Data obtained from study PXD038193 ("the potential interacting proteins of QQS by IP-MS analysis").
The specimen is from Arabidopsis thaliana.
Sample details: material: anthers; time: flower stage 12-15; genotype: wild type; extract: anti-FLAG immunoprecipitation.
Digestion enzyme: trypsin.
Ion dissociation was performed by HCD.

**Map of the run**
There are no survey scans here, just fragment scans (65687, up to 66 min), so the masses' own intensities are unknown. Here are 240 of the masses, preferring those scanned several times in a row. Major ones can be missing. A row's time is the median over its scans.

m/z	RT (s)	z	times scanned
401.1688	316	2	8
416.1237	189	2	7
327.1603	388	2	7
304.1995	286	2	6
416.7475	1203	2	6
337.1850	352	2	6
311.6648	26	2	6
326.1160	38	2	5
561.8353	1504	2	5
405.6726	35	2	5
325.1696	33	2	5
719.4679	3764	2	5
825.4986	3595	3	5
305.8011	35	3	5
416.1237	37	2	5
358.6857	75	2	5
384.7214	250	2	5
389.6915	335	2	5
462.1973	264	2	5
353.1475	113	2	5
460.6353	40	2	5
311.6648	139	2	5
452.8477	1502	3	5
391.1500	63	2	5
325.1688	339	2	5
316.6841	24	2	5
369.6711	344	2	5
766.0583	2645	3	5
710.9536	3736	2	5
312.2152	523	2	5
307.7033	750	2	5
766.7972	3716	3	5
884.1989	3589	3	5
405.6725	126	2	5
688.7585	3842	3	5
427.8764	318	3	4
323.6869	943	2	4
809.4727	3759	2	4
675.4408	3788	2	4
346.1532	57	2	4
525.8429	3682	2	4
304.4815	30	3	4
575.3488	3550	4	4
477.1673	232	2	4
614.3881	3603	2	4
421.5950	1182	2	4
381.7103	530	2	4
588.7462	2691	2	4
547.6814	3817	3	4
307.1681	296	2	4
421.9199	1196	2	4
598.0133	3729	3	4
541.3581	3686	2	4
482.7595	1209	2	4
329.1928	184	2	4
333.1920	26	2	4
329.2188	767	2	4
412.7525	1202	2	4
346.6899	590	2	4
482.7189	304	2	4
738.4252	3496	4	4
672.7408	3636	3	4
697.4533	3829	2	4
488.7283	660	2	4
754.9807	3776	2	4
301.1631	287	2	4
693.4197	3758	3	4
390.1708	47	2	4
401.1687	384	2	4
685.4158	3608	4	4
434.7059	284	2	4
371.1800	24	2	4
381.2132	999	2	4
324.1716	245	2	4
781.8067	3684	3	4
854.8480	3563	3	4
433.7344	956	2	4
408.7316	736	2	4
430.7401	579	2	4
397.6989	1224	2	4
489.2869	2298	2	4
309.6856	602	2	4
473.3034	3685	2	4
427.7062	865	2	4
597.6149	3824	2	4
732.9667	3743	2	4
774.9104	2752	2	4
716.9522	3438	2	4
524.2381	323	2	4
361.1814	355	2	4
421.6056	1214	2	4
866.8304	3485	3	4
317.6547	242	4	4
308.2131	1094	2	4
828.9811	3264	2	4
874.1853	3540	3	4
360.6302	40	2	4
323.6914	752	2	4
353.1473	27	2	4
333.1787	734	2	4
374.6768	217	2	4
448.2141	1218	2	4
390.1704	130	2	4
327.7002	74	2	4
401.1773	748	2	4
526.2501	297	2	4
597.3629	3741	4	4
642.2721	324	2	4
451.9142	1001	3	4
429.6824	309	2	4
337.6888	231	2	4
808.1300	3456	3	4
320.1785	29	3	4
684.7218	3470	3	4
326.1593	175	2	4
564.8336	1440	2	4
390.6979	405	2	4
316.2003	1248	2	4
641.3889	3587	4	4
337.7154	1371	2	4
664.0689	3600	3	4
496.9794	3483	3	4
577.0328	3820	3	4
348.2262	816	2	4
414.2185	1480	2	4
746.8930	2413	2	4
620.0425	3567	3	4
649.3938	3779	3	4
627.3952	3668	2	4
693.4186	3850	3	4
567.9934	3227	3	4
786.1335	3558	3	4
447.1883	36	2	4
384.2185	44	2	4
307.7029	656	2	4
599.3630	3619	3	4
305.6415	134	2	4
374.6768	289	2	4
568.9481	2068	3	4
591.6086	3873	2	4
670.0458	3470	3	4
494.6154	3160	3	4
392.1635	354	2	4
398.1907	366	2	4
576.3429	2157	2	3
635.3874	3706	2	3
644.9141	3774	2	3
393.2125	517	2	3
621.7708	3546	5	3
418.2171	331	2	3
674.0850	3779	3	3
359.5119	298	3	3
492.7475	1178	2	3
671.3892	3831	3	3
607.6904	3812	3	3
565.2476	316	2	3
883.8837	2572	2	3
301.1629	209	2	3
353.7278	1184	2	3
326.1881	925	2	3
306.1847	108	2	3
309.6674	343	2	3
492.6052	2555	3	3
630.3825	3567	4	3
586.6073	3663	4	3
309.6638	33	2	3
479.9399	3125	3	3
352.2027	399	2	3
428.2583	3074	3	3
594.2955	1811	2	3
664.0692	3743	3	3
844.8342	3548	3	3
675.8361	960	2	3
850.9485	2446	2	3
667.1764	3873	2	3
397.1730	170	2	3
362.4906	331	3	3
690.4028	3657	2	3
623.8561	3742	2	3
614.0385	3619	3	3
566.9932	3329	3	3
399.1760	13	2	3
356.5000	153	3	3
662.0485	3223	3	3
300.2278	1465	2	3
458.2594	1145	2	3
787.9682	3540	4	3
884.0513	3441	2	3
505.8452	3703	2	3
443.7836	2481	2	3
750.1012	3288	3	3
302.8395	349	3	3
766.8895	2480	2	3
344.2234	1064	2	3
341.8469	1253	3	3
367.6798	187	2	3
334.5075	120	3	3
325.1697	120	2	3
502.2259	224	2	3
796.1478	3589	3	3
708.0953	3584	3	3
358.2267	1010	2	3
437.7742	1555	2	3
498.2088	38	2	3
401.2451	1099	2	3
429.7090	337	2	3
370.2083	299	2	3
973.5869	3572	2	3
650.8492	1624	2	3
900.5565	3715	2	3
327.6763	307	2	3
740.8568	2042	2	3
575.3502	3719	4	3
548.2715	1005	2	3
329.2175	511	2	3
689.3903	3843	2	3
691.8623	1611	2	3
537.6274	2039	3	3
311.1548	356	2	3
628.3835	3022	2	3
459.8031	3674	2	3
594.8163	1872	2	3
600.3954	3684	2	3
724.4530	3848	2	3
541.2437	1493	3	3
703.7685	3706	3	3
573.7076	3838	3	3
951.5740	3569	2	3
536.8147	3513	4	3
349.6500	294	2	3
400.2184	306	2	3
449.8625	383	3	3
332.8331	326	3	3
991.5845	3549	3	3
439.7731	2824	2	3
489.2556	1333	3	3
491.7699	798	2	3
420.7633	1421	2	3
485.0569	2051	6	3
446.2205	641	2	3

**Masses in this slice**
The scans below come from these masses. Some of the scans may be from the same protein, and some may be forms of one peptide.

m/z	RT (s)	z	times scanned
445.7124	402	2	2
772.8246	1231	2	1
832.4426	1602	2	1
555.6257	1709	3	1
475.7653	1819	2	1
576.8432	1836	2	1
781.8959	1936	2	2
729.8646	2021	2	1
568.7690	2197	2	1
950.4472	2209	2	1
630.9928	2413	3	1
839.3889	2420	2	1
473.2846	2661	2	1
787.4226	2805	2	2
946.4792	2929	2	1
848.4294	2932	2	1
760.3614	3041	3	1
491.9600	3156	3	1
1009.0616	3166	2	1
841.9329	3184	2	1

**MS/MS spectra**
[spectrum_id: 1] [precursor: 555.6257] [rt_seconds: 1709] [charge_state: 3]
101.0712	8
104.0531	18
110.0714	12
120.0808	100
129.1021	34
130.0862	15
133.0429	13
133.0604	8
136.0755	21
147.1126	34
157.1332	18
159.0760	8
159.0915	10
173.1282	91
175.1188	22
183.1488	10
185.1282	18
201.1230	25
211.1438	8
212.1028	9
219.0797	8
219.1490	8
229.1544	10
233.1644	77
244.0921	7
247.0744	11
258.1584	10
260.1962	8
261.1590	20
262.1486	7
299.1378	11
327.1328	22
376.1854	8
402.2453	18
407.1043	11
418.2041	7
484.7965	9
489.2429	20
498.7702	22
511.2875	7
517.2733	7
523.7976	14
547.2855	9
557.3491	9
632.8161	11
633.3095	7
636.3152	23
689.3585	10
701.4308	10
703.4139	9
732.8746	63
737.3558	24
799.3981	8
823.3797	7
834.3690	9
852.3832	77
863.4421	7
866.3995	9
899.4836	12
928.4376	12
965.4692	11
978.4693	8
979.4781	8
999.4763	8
Ions assigned: y1 +R at 175.1188, y3 +LN at 402.2453, y4 +N(deam) at 517.2733, y8 at 979.4781, y10++ +ER at 632.8161, y11++ +I at 689.3585, y12++ +S at 732.8746, b2 +SL at 201.1230, a2 at 173.1282, Y immonium at 136.0755
Candidates, best first:
  SLSIERPTYTN(deam)LNR, very likely, 95%
From: Tubulin alpha-2 chain (TUBA2, B9DGT7)

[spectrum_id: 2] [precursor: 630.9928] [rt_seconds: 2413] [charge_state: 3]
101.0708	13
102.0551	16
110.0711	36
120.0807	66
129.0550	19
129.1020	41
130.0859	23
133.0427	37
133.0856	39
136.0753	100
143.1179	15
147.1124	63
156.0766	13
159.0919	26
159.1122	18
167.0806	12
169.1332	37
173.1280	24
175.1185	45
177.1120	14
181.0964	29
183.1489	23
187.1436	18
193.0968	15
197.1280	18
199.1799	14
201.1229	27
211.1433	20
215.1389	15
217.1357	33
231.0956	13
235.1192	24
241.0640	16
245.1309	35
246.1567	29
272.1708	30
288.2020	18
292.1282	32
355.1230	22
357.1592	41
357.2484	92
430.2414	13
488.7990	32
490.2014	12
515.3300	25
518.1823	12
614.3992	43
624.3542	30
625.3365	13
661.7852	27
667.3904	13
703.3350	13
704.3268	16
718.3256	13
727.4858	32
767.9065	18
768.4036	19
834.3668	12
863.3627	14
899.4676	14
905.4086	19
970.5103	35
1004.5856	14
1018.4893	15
Ions assigned: y1 +K at 147.1124, y3 +PI at 357.2484, y11++ at 624.3542, y14++ +TGE at 767.9065, b3 +C(cam)PV at 357.1592, b12++ at 661.7852, b13++ +I at 718.3256, y1-H2O at 129.1020, y1-NH3 at 130.0859, a1 at 133.0427, E immonium at 102.0551, H immonium at 110.0711, y14++ iso1 at 768.4036
Candidates, best first:
  C(cam)PVTGEPHTLDDIVPIK, very likely, 90%
From: Pre-mRNA-processing factor 19 homolog 1 (PRP19A, Q94BR4)

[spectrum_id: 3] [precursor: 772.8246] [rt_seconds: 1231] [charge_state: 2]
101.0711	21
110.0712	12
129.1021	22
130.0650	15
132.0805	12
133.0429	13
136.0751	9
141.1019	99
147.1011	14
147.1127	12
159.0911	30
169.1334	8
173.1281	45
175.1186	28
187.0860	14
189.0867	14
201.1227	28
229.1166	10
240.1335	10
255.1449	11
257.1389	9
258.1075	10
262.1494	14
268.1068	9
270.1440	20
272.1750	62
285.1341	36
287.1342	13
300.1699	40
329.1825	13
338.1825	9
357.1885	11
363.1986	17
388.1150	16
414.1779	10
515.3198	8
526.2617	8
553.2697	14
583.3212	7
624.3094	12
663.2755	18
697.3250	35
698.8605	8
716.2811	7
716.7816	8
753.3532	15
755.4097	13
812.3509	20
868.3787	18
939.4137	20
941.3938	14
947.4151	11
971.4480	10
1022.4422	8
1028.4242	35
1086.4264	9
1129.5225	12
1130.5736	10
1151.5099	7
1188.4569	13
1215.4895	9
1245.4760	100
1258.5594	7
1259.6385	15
Ions assigned: y1 +R at 175.1186, y2 +S at 262.1494, y3 +T at 363.1986, y4 +Y at 526.2617, y6 +GN at 697.3250, y7 +D at 812.3509, y8 +E at 941.3938, y9 +S at 1028.4242, y10 +C(cam) at 1188.4569, y11 +G at 1245.4760, y12++ +W at 716.2811, b2 +IW at 300.1699, b3 +G at 357.1885, a2 at 272.1750, C(cam) immonium at 133.0429, Y immonium at 136.0751, W immonium at 159.0911, y12++ iso1 at 716.7816
Candidates, best first:
  IWGC(cam)SEDGNYTSR, near certain, 99%
From: Pre-mRNA-processing factor 19 homolog 1 (PRP19A, Q94BR4)

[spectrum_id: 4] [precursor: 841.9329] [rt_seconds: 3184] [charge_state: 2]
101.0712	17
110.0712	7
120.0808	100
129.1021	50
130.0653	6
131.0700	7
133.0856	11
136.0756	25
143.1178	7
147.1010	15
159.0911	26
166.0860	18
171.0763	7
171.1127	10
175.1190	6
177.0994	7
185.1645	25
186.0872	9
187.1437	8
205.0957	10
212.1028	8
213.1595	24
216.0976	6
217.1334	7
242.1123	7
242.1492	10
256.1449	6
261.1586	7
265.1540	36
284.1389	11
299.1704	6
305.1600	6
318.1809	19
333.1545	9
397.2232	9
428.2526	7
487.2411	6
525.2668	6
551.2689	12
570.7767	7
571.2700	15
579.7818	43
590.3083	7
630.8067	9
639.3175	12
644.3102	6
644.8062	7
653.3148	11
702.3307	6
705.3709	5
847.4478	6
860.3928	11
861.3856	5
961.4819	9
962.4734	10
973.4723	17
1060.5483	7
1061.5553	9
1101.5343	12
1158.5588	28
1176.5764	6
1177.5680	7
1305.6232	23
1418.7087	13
Ions assigned: y1 +F at 166.0860, y2 +V at 265.1540, b4 at 428.2526, b8 at 860.3928, b9 +L at 973.4723, b9++ at 487.2411, b10 +Q at 1101.5343, b10++ at 551.2689, b11 +G at 1158.5588, b11++ at 579.7818, b12 +F at 1305.6232, b12++ at 653.3148, b13 +L at 1418.7087, b5-NH3 at 525.2668, b11-H2O++ at 570.7767, b11-NH3++ at 571.2700, b12-H2O++ at 644.3102, b12-NH3++ at 644.8062, GL-CO internal at 143.1178, GL internal at 171.1127, LV-CO internal at 185.1645, QG internal at 186.0872, GF internal at 205.0957, LV internal at 213.1595, LQ internal at 242.1492, FL internal at 261.1586, GLQ internal at 299.1704, GFL internal at 318.1809, QGF internal at 333.1545, Q immonium at 101.0712, F immonium at 120.0808
Candidates, best first:
  KLADNC(cam)TGLQGFLVF, near certain, 99%
From: Tubulin alpha-2 chain (TUBA2, B9DGT7) (or a close relative)

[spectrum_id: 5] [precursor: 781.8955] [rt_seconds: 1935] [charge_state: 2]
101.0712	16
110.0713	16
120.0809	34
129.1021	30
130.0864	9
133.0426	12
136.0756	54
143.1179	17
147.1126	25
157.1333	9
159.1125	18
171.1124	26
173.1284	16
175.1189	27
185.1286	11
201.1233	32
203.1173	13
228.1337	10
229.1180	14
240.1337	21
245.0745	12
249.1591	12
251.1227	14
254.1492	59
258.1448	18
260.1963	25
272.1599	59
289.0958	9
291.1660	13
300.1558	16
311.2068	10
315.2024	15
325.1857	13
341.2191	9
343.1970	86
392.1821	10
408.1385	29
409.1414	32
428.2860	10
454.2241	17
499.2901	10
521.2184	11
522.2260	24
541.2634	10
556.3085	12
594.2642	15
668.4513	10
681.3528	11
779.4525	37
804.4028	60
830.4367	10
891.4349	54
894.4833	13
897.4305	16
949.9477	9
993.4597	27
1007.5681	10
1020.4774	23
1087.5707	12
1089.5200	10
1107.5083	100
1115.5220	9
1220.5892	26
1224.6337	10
Ions assigned: y1 +R at 175.1189, y5 at 594.2642, y7 +PL at 804.4028, y8 +S at 891.4349, y9 +E at 1020.4774, y10 +S at 1107.5083, y11 +I at 1220.5892, b3 +ASL at 272.1599, b4 +A at 343.1970, b3-H2O at 254.1492, b4-H2O at 325.1857, a4 at 315.2024, C(cam) immonium at 133.0426
Candidates, best first:
  ASLAISESPLGTC(cam)TR, near certain, 98%
From: hypothetical protein (AT9943_LOCUS6359, A0A7G2E854)

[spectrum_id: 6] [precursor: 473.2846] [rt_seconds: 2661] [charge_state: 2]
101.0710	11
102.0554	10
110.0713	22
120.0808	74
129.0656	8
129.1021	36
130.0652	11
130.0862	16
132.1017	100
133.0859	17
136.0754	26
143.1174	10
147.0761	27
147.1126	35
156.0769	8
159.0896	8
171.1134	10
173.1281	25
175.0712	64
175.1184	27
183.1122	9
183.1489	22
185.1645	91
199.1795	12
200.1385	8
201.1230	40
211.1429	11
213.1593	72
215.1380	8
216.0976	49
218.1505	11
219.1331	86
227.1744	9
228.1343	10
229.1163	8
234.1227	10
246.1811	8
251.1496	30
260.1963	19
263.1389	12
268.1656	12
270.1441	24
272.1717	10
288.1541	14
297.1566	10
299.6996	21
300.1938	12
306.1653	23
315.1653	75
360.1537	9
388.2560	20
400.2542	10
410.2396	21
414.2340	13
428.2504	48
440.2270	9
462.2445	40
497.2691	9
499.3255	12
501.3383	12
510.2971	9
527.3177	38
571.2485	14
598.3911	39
Ions assigned: y1 +L at 132.1017, y2 +S at 219.1331, y3 +S at 306.1653, b2 +LV at 213.1593, b3 +S at 300.1938, b4 +Q at 428.2504, b5 +V at 527.3177, y2-H2O at 201.1230, y3-H2O at 288.1541, b4-H2O at 410.2396, a2 at 185.1645, a4 at 400.2542, a5 at 499.3255, VSQ-H2O internal at 297.1566, VSQ internal at 315.1653, VSQV internal at 414.2340, Q immonium at 101.0710
Candidates, best first:
  LVSQVISSL, near certain, 99%
From: Tubulin alpha-2 chain (TUBA2, B9DGT7) (or a close relative)

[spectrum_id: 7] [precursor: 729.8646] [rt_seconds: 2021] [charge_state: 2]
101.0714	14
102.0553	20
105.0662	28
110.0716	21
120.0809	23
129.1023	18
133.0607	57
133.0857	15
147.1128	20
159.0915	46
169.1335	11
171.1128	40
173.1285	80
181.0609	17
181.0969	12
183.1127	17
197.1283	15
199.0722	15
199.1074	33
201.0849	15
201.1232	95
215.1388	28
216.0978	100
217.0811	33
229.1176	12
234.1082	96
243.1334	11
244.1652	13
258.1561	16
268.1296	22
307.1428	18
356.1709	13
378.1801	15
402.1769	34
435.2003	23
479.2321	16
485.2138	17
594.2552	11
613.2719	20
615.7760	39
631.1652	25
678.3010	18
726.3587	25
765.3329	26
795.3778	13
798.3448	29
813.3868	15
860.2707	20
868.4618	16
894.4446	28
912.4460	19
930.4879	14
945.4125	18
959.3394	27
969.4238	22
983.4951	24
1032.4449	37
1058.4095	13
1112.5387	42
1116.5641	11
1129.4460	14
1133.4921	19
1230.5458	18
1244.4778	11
Ions assigned: y1 +N at 133.0607, y2 +T at 234.1082, b3 +AFH at 356.1709, b4 +E at 485.2138, b5 +Q at 613.2719, b6 +L at 726.3587, b7 +S at 813.3868, b9 +VA at 983.4951, b10 +E at 1112.5387, y2-H2O at 216.0978, y2-NH3 at 217.0811, b7-H2O at 795.3778, b8-H2O at 894.4446, Q immonium at 101.0714, E immonium at 102.0553, H immonium at 110.0716, F immonium at 120.0809
Candidates, best first:
  AFHEQLSVAEITN, near certain, 99%
From: Tubulin alpha-2 chain (TUBA2, B9DGT7) (or a close relative)

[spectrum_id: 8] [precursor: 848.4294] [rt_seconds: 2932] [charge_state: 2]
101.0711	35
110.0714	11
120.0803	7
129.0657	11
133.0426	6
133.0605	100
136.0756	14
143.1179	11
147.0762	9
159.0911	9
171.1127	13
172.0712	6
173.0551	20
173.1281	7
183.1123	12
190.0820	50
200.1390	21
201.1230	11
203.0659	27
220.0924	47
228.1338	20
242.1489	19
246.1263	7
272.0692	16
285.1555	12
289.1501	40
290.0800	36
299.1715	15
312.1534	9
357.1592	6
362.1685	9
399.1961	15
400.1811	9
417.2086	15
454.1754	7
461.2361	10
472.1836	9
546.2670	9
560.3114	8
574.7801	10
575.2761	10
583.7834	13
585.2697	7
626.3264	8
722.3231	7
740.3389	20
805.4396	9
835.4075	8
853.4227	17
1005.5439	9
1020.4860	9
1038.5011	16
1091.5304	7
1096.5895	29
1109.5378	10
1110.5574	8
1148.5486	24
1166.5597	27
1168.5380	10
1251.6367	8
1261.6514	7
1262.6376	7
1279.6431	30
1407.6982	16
Ions assigned: y1 +N at 133.0605, y2 +G at 190.0820, y3 +V at 289.1501, y4 +Q at 417.2086, b2 +EC(cam) at 290.0800, b6 at 740.3389, b7 +I at 853.4227, b9 +GQ at 1038.5011, b10 +A at 1109.5378, b11 +G at 1166.5597, b11++ at 583.7834, b12 +I at 1279.6431, b13 +Q at 1407.6982, y2-H2O at 172.0712, y2-NH3 at 173.0551, y4-H2O at 399.1961, y4-NH3 at 400.1811, b2-H2O at 272.0692, b4-H2O at 472.1836, b5-H2O at 585.2697, b6-H2O at 722.3231, b7-H2O at 835.4075, b9-H2O at 1020.4860, b10-H2O at 1091.5304, b10-H2O++ at 546.2670, b11-H2O at 1148.5486, b11-H2O++ at 574.7801, b11-NH3++ at 575.2761, AG internal at 129.0657, IG-CO internal at 143.1179, IG internal at 171.1127, IS-CO internal at 173.1281, IS-H2O internal at 183.1123, QV-CO internal at 200.1390, IS internal at 201.1230, QV internal at 228.1338, IQ internal at 242.1489, QVG internal at 285.1555, IGQ internal at 299.1715, Q immonium at 101.0711, H immonium at 110.0714, C(cam) immonium at 133.0426
Candidates, best first:
  EC(cam)ISIHIGQAGIQVGN, near certain, 99%
From: Tubulin alpha-2 chain (TUBA2, B9DGT7) (or a close relative)

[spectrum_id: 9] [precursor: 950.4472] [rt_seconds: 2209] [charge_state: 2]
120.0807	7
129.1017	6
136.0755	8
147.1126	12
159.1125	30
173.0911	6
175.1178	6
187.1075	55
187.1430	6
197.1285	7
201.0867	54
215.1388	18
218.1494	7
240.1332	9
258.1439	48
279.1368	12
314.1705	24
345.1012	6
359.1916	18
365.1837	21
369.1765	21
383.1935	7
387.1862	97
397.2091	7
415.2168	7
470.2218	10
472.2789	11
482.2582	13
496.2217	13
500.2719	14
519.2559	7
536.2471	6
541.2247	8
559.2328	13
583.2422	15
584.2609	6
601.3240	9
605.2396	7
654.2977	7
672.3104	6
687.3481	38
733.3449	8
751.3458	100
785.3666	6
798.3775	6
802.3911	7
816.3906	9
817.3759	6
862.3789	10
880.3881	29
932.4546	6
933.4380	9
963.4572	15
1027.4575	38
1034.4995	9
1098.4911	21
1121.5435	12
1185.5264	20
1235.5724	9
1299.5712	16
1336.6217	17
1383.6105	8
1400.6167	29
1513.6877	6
Ions assigned: y1 +K at 147.1126, y2 +A at 218.1494, y3 +M(ox) at 365.1837, y4 +M at 496.2217, y6 +AS at 654.2977, y7 +P at 751.3458, y8 +E at 880.3881, y9 +F at 1027.4575, y10 +A at 1098.4911, y11 +S at 1185.5264, y12 +N at 1299.5712, y13 +T at 1400.6167, y14 +I at 1513.6877, b2 +SV at 187.1075, b3 +A at 258.1439, b4 +E at 387.1862, b5 +I at 500.2719, b6 +T at 601.3240, b8 +NS at 802.3911, y1-H2O at 129.1017, y5-CH4SO at 519.2559, y7-CH4SO at 687.3481, y8-CH4SO at 816.3906, y8-H2O at 862.3789, y9-CH4SO at 963.4572, y10-CH4SO at 1034.4995, y11-H2O++ at 584.2609, y12-CH4SO at 1235.5724, y13-CH4SO at 1336.6217, b3-H2O at 240.1332, b4-H2O at 369.1765, b5-H2O at 482.2582, b8-NH3 at 785.3666, a2 at 159.1125, a4 at 359.1916, a5 at 472.2789, AE-CO internal at 173.0911, IT-CO internal at 187.1430, IT-H2O internal at 197.1285, AE internal at 201.0867, IT internal at 215.1388, AEI internal at 314.1705, AEIT internal at 415.2168, PASMM(ox)A internal at 605.2396, F immonium at 120.0807
Candidates, best first:
  SVAEITNSAFEPASMM(ox)AK, very likely, 95%
From: Tubulin alpha-2 chain (TUBA2, B9DGT7) (or a close relative)

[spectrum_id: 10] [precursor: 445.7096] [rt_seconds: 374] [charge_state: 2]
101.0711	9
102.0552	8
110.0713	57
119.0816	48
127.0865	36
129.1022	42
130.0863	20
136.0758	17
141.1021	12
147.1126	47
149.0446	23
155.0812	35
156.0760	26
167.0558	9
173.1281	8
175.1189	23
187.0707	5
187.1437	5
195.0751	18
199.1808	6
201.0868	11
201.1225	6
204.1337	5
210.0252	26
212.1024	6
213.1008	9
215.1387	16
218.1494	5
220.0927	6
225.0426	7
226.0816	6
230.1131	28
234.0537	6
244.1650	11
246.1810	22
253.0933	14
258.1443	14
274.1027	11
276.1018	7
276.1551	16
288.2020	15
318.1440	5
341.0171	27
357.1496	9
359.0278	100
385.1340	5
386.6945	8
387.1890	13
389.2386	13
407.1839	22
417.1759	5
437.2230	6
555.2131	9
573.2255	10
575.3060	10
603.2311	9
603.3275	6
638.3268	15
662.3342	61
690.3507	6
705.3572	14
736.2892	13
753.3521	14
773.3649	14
Ions assigned: y1 +R at 175.1189, y6 at 638.3268, y7 +D at 753.3521, b2 +HD at 253.0933, H immonium at 110.0713, Y immonium at 136.0758
Candidates, best first:
  HDYAASAR, very likely, 85%
From: hypothetical protein (AT9943_LOCUS6359, A0A7G2E854)

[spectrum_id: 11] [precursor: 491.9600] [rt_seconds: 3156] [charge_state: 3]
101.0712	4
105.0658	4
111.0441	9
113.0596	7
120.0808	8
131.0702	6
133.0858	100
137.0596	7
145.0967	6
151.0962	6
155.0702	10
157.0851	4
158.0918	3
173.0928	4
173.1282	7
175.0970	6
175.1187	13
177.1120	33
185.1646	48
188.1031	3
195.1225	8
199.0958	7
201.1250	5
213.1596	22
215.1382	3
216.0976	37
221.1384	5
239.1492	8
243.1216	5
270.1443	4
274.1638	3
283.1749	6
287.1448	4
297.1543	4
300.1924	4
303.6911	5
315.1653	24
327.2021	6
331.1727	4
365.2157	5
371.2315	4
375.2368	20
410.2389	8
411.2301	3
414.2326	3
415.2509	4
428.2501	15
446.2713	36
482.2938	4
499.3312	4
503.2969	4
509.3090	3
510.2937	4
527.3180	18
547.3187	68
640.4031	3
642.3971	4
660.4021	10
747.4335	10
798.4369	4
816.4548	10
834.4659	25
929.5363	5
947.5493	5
Relative to scan 6, the neutral mass is about 528.30 Da heavier. Shared peaks include scan 6's b2, b3, b4 and b5. Shifted by that mass: scan 6's y1 to 660.4021 (y6 here), y2 to 747.4335 (y7 here), y3 to 834.4659 (y8 here).
Ions assigned: y1 +R at 175.1187, y3 +SL at 375.2368, y4 +A at 446.2713, y5 +T at 547.3187, y5++ at 274.1638, y6 +L at 660.4021, y7 +S at 747.4335, y8 +S at 834.4659, y9 +I at 947.5493, b2 +LV at 213.1596, b3 +S at 300.1924, b4 +Q at 428.2501, b5 +V at 527.3180, b6 +I at 640.4031, y1-NH3 at 158.0918, y6-H2O at 642.3971, y7-H2O++ at 365.2157, y8-H2O at 816.4548, y9-H2O at 929.5363, b4-H2O at 410.2389, b5-H2O at 509.3090, b5-NH3 at 510.2937, a2 at 185.1646, TA-CO internal at 145.0967, TA internal at 173.0928, IS-CO internal at 173.1282, SQ-CO internal at 188.1031, IS internal at 201.1250, LT internal at 215.1382, SQ internal at 216.0976, VSQ-H2O internal at 297.1543, VSQ internal at 315.1653, VSQV internal at 414.2326, Q immonium at 101.0712
Candidates, best first:
  LVSQVISSLTASLR, near certain, 99%
From: Tubulin alpha-2 chain (TUBA2, B9DGT7) (or a close relative)

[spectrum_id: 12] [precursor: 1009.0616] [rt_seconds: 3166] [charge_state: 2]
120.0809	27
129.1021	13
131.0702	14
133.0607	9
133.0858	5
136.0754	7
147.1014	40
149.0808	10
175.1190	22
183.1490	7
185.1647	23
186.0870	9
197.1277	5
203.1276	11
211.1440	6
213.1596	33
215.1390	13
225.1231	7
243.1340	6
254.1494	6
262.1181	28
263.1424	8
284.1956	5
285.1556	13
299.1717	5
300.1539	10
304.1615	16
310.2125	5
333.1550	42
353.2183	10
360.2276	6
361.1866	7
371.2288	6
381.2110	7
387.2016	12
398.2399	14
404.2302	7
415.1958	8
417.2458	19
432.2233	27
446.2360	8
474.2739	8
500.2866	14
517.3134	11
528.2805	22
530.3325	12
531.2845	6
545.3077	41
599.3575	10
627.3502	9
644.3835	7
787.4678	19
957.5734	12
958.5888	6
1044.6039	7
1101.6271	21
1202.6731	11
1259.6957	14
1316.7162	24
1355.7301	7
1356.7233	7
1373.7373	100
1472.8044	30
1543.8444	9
Ions assigned: y1 +R at 175.1190, y2 +E at 304.1615, y3 +L at 417.2458, y4 +L at 530.3325, y7 +GSL at 787.4678, y9 +GL at 957.5734, y10 +S at 1044.6039, y11 +G at 1101.6271, y12 +T at 1202.6731, y13 +G at 1259.6957, y14 +G at 1316.7162, y15 +G at 1373.7373, y16 +V at 1472.8044, y17 +A at 1543.8444, b2 +LV at 213.1596, b3 +F at 360.2276, b4 +N at 474.2739, b5 +A at 545.3077, y15-H2O at 1355.7301, y15-NH3 at 1356.7233, b5-NH3 at 528.2805, b6-NH3 at 627.3502, a2 at 185.1647, a5 at 517.3134, NA internal at 186.0870, LE-CO internal at 215.1390, LE-H2O internal at 225.1231, LE internal at 243.1340, FN internal at 262.1181, NAV internal at 285.1556, FNA internal at 333.1550, VFN internal at 361.1866, LGSL internal at 371.2288, VFNA internal at 432.2233, F immonium at 120.0809
Candidates, best first:
  LVFNAVGGGTGSGLGSLLLER, near certain, 99%
From: Tubulin alpha-2 chain (TUBA2, B9DGT7) (or a close relative)

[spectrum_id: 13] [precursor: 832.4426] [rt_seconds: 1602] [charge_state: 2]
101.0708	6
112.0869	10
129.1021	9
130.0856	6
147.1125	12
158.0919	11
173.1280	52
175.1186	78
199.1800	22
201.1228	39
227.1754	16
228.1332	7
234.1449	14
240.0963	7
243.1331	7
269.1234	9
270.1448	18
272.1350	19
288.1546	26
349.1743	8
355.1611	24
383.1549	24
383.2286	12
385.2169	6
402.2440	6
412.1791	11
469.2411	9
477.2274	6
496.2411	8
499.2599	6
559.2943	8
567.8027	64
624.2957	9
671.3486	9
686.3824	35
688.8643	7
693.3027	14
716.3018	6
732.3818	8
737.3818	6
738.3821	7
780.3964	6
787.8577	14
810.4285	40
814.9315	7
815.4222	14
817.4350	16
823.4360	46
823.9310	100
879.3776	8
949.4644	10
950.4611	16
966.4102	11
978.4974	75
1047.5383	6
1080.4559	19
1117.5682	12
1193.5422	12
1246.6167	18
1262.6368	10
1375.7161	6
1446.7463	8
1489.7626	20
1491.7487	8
Against scan 1, this peptide measures about 0.98 Da lighter. Shared peaks include scan 1's b2, y1 and y3. Moved by the same mass, divided by the ion's charge: scan 1's y8 to 978.4974, y11++ to 688.8643, y12++ to 732.3818.
Ions assigned: y1 +R at 175.1186, y3 +LN at 402.2440, y6 +YTN at 780.3964, y8 +PT at 978.4974, y9++ +R at 567.8027, y11++ +IE at 688.8643, y12++ +S at 732.3818, b2 +SL at 201.1228, b3 +S at 288.1546, b6 +IER at 686.3824, b9 +PTY at 1047.5383, b11 +TN at 1262.6368, b12 +L at 1375.7161, b13 +N at 1489.7626, y1-NH3 at 158.0919, y2-NH3 at 272.1350, y3-NH3 at 385.2169, y4-NH3 at 499.2599, y9-NH3 at 1117.5682, y9-NH3++ at 559.2943, y10-NH3 at 1246.6167, b3-H2O at 270.1448, b4-H2O at 383.2286, a2 at 173.1280, precursor-H2O++ at 823.4360, precursor-NH3++ at 823.9310, NL internal at 228.1332, IE internal at 243.1331, R-NH3 immonium at 112.0869
Candidates, best first:
  SLSIERPTYTNLNR, near certain, 99%
From: Tubulin alpha-2 chain (TUBA2, B9DGT7)

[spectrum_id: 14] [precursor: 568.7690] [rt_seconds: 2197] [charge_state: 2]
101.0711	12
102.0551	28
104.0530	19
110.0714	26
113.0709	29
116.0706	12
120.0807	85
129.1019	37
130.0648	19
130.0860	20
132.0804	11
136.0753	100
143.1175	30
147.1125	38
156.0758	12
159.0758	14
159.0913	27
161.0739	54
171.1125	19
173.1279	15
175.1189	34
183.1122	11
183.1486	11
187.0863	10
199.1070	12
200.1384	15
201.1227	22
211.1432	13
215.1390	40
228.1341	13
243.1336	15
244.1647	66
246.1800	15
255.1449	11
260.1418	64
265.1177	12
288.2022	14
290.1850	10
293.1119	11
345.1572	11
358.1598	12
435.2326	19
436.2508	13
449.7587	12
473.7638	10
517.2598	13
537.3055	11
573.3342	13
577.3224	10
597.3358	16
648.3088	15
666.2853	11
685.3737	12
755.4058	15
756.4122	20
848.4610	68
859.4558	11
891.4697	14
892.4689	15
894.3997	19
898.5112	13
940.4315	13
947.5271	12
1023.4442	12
Ions assigned: y1 +K at 147.1125, y6 at 666.2853, y8 +DL at 894.3997, y9 +E at 1023.4442, b2 +IE at 243.1336, b3 +D at 358.1598, y1-H2O at 129.1019, y1-NH3 at 130.0860, y2-H2O at 200.1384, y2-NH3 at 201.1227, a2 at 215.1390, E immonium at 102.0551, M immonium at 104.0530
Candidates, best first:
  IEDLADMMAK, very likely, 90%
From: Wax ester synthase/diacylglycerol acyltransferase 1 (WSD1, Q93ZR6)

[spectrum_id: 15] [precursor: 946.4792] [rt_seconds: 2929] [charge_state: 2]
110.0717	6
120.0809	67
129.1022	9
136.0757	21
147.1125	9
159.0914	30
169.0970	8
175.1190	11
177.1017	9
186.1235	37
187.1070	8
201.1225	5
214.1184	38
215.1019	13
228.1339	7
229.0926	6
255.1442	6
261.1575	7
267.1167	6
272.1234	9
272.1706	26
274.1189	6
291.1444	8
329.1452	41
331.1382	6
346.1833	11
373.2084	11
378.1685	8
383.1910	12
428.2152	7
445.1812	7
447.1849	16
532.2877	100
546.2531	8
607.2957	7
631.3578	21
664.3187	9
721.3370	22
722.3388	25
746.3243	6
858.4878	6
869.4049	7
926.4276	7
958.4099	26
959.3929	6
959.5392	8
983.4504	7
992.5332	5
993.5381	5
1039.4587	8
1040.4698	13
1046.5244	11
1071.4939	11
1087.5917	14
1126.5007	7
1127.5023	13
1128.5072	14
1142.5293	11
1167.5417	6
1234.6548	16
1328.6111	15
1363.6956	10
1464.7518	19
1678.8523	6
Ions assigned: y1 +R at 175.1190, y2 +P at 272.1706, y4 +PY at 532.2877, y5 +V at 631.3578, y7 +NL at 858.4878, y8 +T at 959.5392, y9 +Q at 1087.5917, y10 +F at 1234.6548, y11 +E at 1363.6956, y12 +T at 1464.7518, y14 +DV at 1678.8523, b2 +NV at 214.1184, b3 +D at 329.1452, b4 +V at 428.2152, y2-NH3 at 255.1442, a2 at 186.1235, VD-CO internal at 187.1070, VT internal at 201.1225, VD internal at 215.1019, NL internal at 228.1339, TEF internal at 378.1685, F immonium at 120.0809, Y immonium at 136.0757
Candidates, best first:
  NVDVTEFQTNLVPYPR, near certain, 99%
From: Tubulin alpha-2 chain (TUBA2, B9DGT7) (or a close relative)

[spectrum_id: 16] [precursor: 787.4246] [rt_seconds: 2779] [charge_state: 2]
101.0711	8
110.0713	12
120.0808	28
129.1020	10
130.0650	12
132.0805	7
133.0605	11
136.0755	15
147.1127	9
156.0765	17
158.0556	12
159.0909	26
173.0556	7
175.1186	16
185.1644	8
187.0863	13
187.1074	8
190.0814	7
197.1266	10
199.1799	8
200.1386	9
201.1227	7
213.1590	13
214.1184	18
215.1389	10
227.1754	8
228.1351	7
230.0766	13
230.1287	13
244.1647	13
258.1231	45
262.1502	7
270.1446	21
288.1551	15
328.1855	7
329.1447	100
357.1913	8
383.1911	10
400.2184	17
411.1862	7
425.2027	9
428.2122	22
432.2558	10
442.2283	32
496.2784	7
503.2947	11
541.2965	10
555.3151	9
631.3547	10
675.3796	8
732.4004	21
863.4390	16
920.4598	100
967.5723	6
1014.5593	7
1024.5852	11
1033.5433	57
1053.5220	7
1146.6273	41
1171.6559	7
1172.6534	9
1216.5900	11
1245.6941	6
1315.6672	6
Ions assigned: y1 +R at 175.1186, y2 +S at 262.1502, y4 +GL at 432.2558, y5 +A at 503.2947, y6 +Q at 631.3547, y7 +T at 732.4004, y8 +M at 863.4390, y9 +G at 920.4598, y10 +L at 1033.5433, y11 +L at 1146.6273, y12 +V at 1245.6941, b2 +VN at 214.1184, b3 +D at 329.1447, b4 +V at 428.2122, b5 +L at 541.2965, b4-NH3 at 411.1862, a4 at 400.2184, VL-CO internal at 185.1644, LL-CO internal at 199.1799, LS internal at 201.1227, VL internal at 213.1590, LL internal at 227.1754, ND internal at 230.0766, DVL internal at 328.1855, NDVL internal at 442.2283, Q immonium at 101.0711
Candidates, best first:
  VNDVLLGMTQAGLSR, near certain, 99%
From: Wax ester synthase/diacylglycerol acyltransferase 1 (WSD1, Q93ZR6) (or a close relative)

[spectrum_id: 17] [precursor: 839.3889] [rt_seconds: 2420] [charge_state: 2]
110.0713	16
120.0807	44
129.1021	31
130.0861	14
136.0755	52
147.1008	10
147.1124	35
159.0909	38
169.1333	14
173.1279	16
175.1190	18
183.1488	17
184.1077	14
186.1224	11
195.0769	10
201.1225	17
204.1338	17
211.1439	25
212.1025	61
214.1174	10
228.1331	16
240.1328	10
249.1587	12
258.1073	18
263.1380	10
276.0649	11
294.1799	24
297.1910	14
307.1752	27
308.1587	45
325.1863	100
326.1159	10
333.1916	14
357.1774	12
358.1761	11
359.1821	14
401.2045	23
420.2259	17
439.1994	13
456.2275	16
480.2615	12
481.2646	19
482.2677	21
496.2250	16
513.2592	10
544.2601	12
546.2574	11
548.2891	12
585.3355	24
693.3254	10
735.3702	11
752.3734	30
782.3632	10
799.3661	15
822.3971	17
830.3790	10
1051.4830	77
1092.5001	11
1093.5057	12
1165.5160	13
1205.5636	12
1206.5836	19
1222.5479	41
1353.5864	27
Ions assigned: y1 +K at 147.1124, y2 +W at 333.1916, y3 +S at 420.2259, y6 +GFQ at 752.3734, y9 +PSD at 1051.4830, y10 +N at 1165.5160, y11 +G at 1222.5479, y12 +M at 1353.5864, y14++ +PL at 782.3632, b2 +NP at 212.1025, b3 +L at 325.1863, b4 +M at 456.2275, y1-H2O at 129.1021, y1-NH3 at 130.0861, b2-NH3 at 195.0769, b3-H2O at 307.1752, b3-NH3 at 308.1587, b4-NH3 at 439.1994, b5-NH3 at 496.2250, a2 at 184.1077, a3 at 297.1910, precursor-H2O++ at 830.3790, PL-CO internal at 183.1488, PL internal at 211.1439, F immonium at 120.0807, W immonium at 159.0909
Candidates, best first:
  NPLMGNPSDGFQSWK, near certain, 99%
From: Wax ester synthase/diacylglycerol acyltransferase 1 (WSD1, Q93ZR6)

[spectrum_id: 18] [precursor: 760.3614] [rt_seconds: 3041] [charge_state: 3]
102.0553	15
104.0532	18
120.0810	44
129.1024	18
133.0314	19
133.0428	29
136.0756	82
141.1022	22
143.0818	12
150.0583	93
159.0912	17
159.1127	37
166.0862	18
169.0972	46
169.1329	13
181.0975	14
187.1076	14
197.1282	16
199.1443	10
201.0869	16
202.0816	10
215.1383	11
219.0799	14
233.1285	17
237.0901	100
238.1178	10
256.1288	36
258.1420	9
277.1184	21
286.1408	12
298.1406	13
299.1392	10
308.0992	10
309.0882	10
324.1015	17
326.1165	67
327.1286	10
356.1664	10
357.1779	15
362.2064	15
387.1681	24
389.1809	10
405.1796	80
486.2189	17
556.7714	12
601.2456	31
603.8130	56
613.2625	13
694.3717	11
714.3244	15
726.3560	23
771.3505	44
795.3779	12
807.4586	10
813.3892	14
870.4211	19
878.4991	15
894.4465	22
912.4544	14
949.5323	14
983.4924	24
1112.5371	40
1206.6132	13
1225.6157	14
Compared with scan 7, the neutral mass is about 820.35 Da heavier. The peaks in common include that scan's b6, b7, b9 and b10.
Ions assigned: y1 +M at 150.0583, y2 +S at 237.0901, y4 +PA at 405.1796, b6 at 726.3560, b7 +S at 813.3892, b8 +V at 912.4544, b9 +A at 983.4924, b10 +E at 1112.5371, b10++ at 556.7714, b11 +I at 1225.6157, y2-H2O at 219.0799, y4-H2O at 387.1681, b7-H2O at 795.3779, b8-H2O at 894.4465, PAS-H2O internal at 238.1178, PAS internal at 256.1288, SVA internal at 258.1420, EPA internal at 298.1406, E immonium at 102.0553, M immonium at 104.0532, F immonium at 120.0810
Candidates, best first:
  AFHEQLSVAEITNSAFEPASM, near certain, 99%
From: Tubulin alpha-2 chain (TUBA2, B9DGT7) (or a close relative)

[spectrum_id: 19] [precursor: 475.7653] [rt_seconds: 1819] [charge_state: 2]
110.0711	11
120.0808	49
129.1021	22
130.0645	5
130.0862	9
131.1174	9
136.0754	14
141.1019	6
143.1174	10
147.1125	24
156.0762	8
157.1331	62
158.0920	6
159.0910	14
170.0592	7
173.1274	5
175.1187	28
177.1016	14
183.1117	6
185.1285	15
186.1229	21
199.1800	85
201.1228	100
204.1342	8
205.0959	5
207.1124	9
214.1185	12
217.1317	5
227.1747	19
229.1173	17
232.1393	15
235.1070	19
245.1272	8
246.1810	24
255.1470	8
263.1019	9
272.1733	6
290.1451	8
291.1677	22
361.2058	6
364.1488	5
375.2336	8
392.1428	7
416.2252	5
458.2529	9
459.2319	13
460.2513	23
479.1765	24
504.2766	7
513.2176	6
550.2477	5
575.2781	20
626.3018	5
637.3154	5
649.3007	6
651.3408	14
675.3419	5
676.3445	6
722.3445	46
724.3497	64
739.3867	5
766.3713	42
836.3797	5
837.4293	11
Ions assigned: y1 +K at 147.1125, y2 +V at 246.1810, y3 +D at 361.2058, y5 +FE at 637.3154, y6 +S at 724.3497, y7 +I at 837.4293, b2 +II at 227.1747, y1-H2O at 129.1021, y1-NH3 at 130.0862, a2 at 199.1800, SFE internal at 364.1488, FED internal at 392.1428, SFED internal at 479.1765, F immonium at 120.0808
Candidates, best first:
  IISFEDVK, near certain, 99%
From: Wax ester synthase/diacylglycerol acyltransferase 1 (WSD1, Q93ZR6)

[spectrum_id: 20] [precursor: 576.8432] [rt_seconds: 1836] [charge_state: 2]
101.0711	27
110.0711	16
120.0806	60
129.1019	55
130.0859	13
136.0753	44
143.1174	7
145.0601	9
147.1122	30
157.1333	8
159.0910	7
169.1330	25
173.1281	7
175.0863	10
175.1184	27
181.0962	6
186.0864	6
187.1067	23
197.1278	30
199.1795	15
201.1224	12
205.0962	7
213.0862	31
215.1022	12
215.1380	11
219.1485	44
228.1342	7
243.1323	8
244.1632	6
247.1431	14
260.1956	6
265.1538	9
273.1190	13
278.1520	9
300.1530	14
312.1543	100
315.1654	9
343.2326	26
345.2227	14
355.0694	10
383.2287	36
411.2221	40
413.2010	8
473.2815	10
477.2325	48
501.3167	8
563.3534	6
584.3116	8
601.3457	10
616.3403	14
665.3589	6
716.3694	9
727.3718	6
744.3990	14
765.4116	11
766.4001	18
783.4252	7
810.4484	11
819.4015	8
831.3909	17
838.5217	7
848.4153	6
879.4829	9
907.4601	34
Ions assigned: y1 +K at 147.1122, y3 +PV at 343.2326, y7 at 838.5217, b3 +KGE at 315.1654, b7 at 810.4484, y1-H2O at 129.1019, y1-NH3 at 130.0859, b5-H2O++ at 247.1431, W immonium at 159.0910
Candidates, best first:
  KGEPVWIPVK, very likely, 90%
From: Wax ester synthase/diacylglycerol acyltransferase 1 (WSD1, Q93ZR6)

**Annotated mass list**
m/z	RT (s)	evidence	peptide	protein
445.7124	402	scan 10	HDYAASAR	hypothetical protein (A0A7G2E854)
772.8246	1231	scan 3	IWGC(cam)SEDGNYTSR	PRP19A
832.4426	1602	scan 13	SLSIERPTYTNLNR	TUBA2
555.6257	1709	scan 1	SLSIERPTYTN(deam)LNR	TUBA2
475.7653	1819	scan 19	IISFEDVK	WSD1
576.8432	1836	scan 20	KGEPVWIPVK	WSD1
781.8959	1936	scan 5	ASLAISESPLGTC(cam)TR	hypothetical protein (A0A7G2E854)
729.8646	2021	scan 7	AFHEQLSVAEITN	TUBA2 (or a close relative)
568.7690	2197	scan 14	IEDLADMMAK	WSD1
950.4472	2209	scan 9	SVAEITNSAFEPASMM(ox)AK	TUBA2 (or a close relative)
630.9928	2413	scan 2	C(cam)PVTGEPHTLDDIVPIK	PRP19A
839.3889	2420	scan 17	NPLMGNPSDGFQSWK	WSD1
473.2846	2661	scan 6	LVSQVISSL	TUBA2 (or a close relative)
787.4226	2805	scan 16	VNDVLLGMTQAGLSR	WSD1 (or a close relative)
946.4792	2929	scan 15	NVDVTEFQTNLVPYPR	TUBA2 (or a close relative)
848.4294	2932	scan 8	EC(cam)ISIHIGQAGIQVGN	TUBA2 (or a close relative)
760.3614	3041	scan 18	AFHEQLSVAEITNSAFEPASM	TUBA2 (or a close relative)
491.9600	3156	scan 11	LVSQVISSLTASLR	TUBA2 (or a close relative)
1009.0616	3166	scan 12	LVFNAVGGGTGSGLGSLLLER	TUBA2 (or a close relative)
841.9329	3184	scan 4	KLADNC(cam)TGLQGFLVF	TUBA2 (or a close relative)

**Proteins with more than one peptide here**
- Scans 1, 4, 6, 7, 8, 9, 11, 12, 13, 15 and 18: 10 peptides of Tubulin alpha-2 chain (TUBA2, B9DGT7). These scans cover residues 3-18, 124-156, 216-243, 249-264 and 281-304 of its 450 residues. 9 of the peptides could also come from a close relative.
- Scans 2 and 3: 2 peptides of Pre-mRNA-processing factor 19 homolog 1 (PRP19A, Q94BR4). These scans cover residues 38-54 and 290-302 of its 523 residues.
- Scans 5 and 10: 2 peptides of hypothetical protein (AT9943_LOCUS6359, A0A7G2E854). These scans cover residues 249-256 and 317-331 of its 419 residues.
- Scans 14, 16, 17, 19 and 20: 5 peptides of Wax ester synthase/diacylglycerol acyltransferase 1 (WSD1, Q93ZR6). These scans cover residues 73-82, 223-237, 242-249, 259-273 and 309-318 of its 481 residues. 1 of the peptides could also come from a close relative.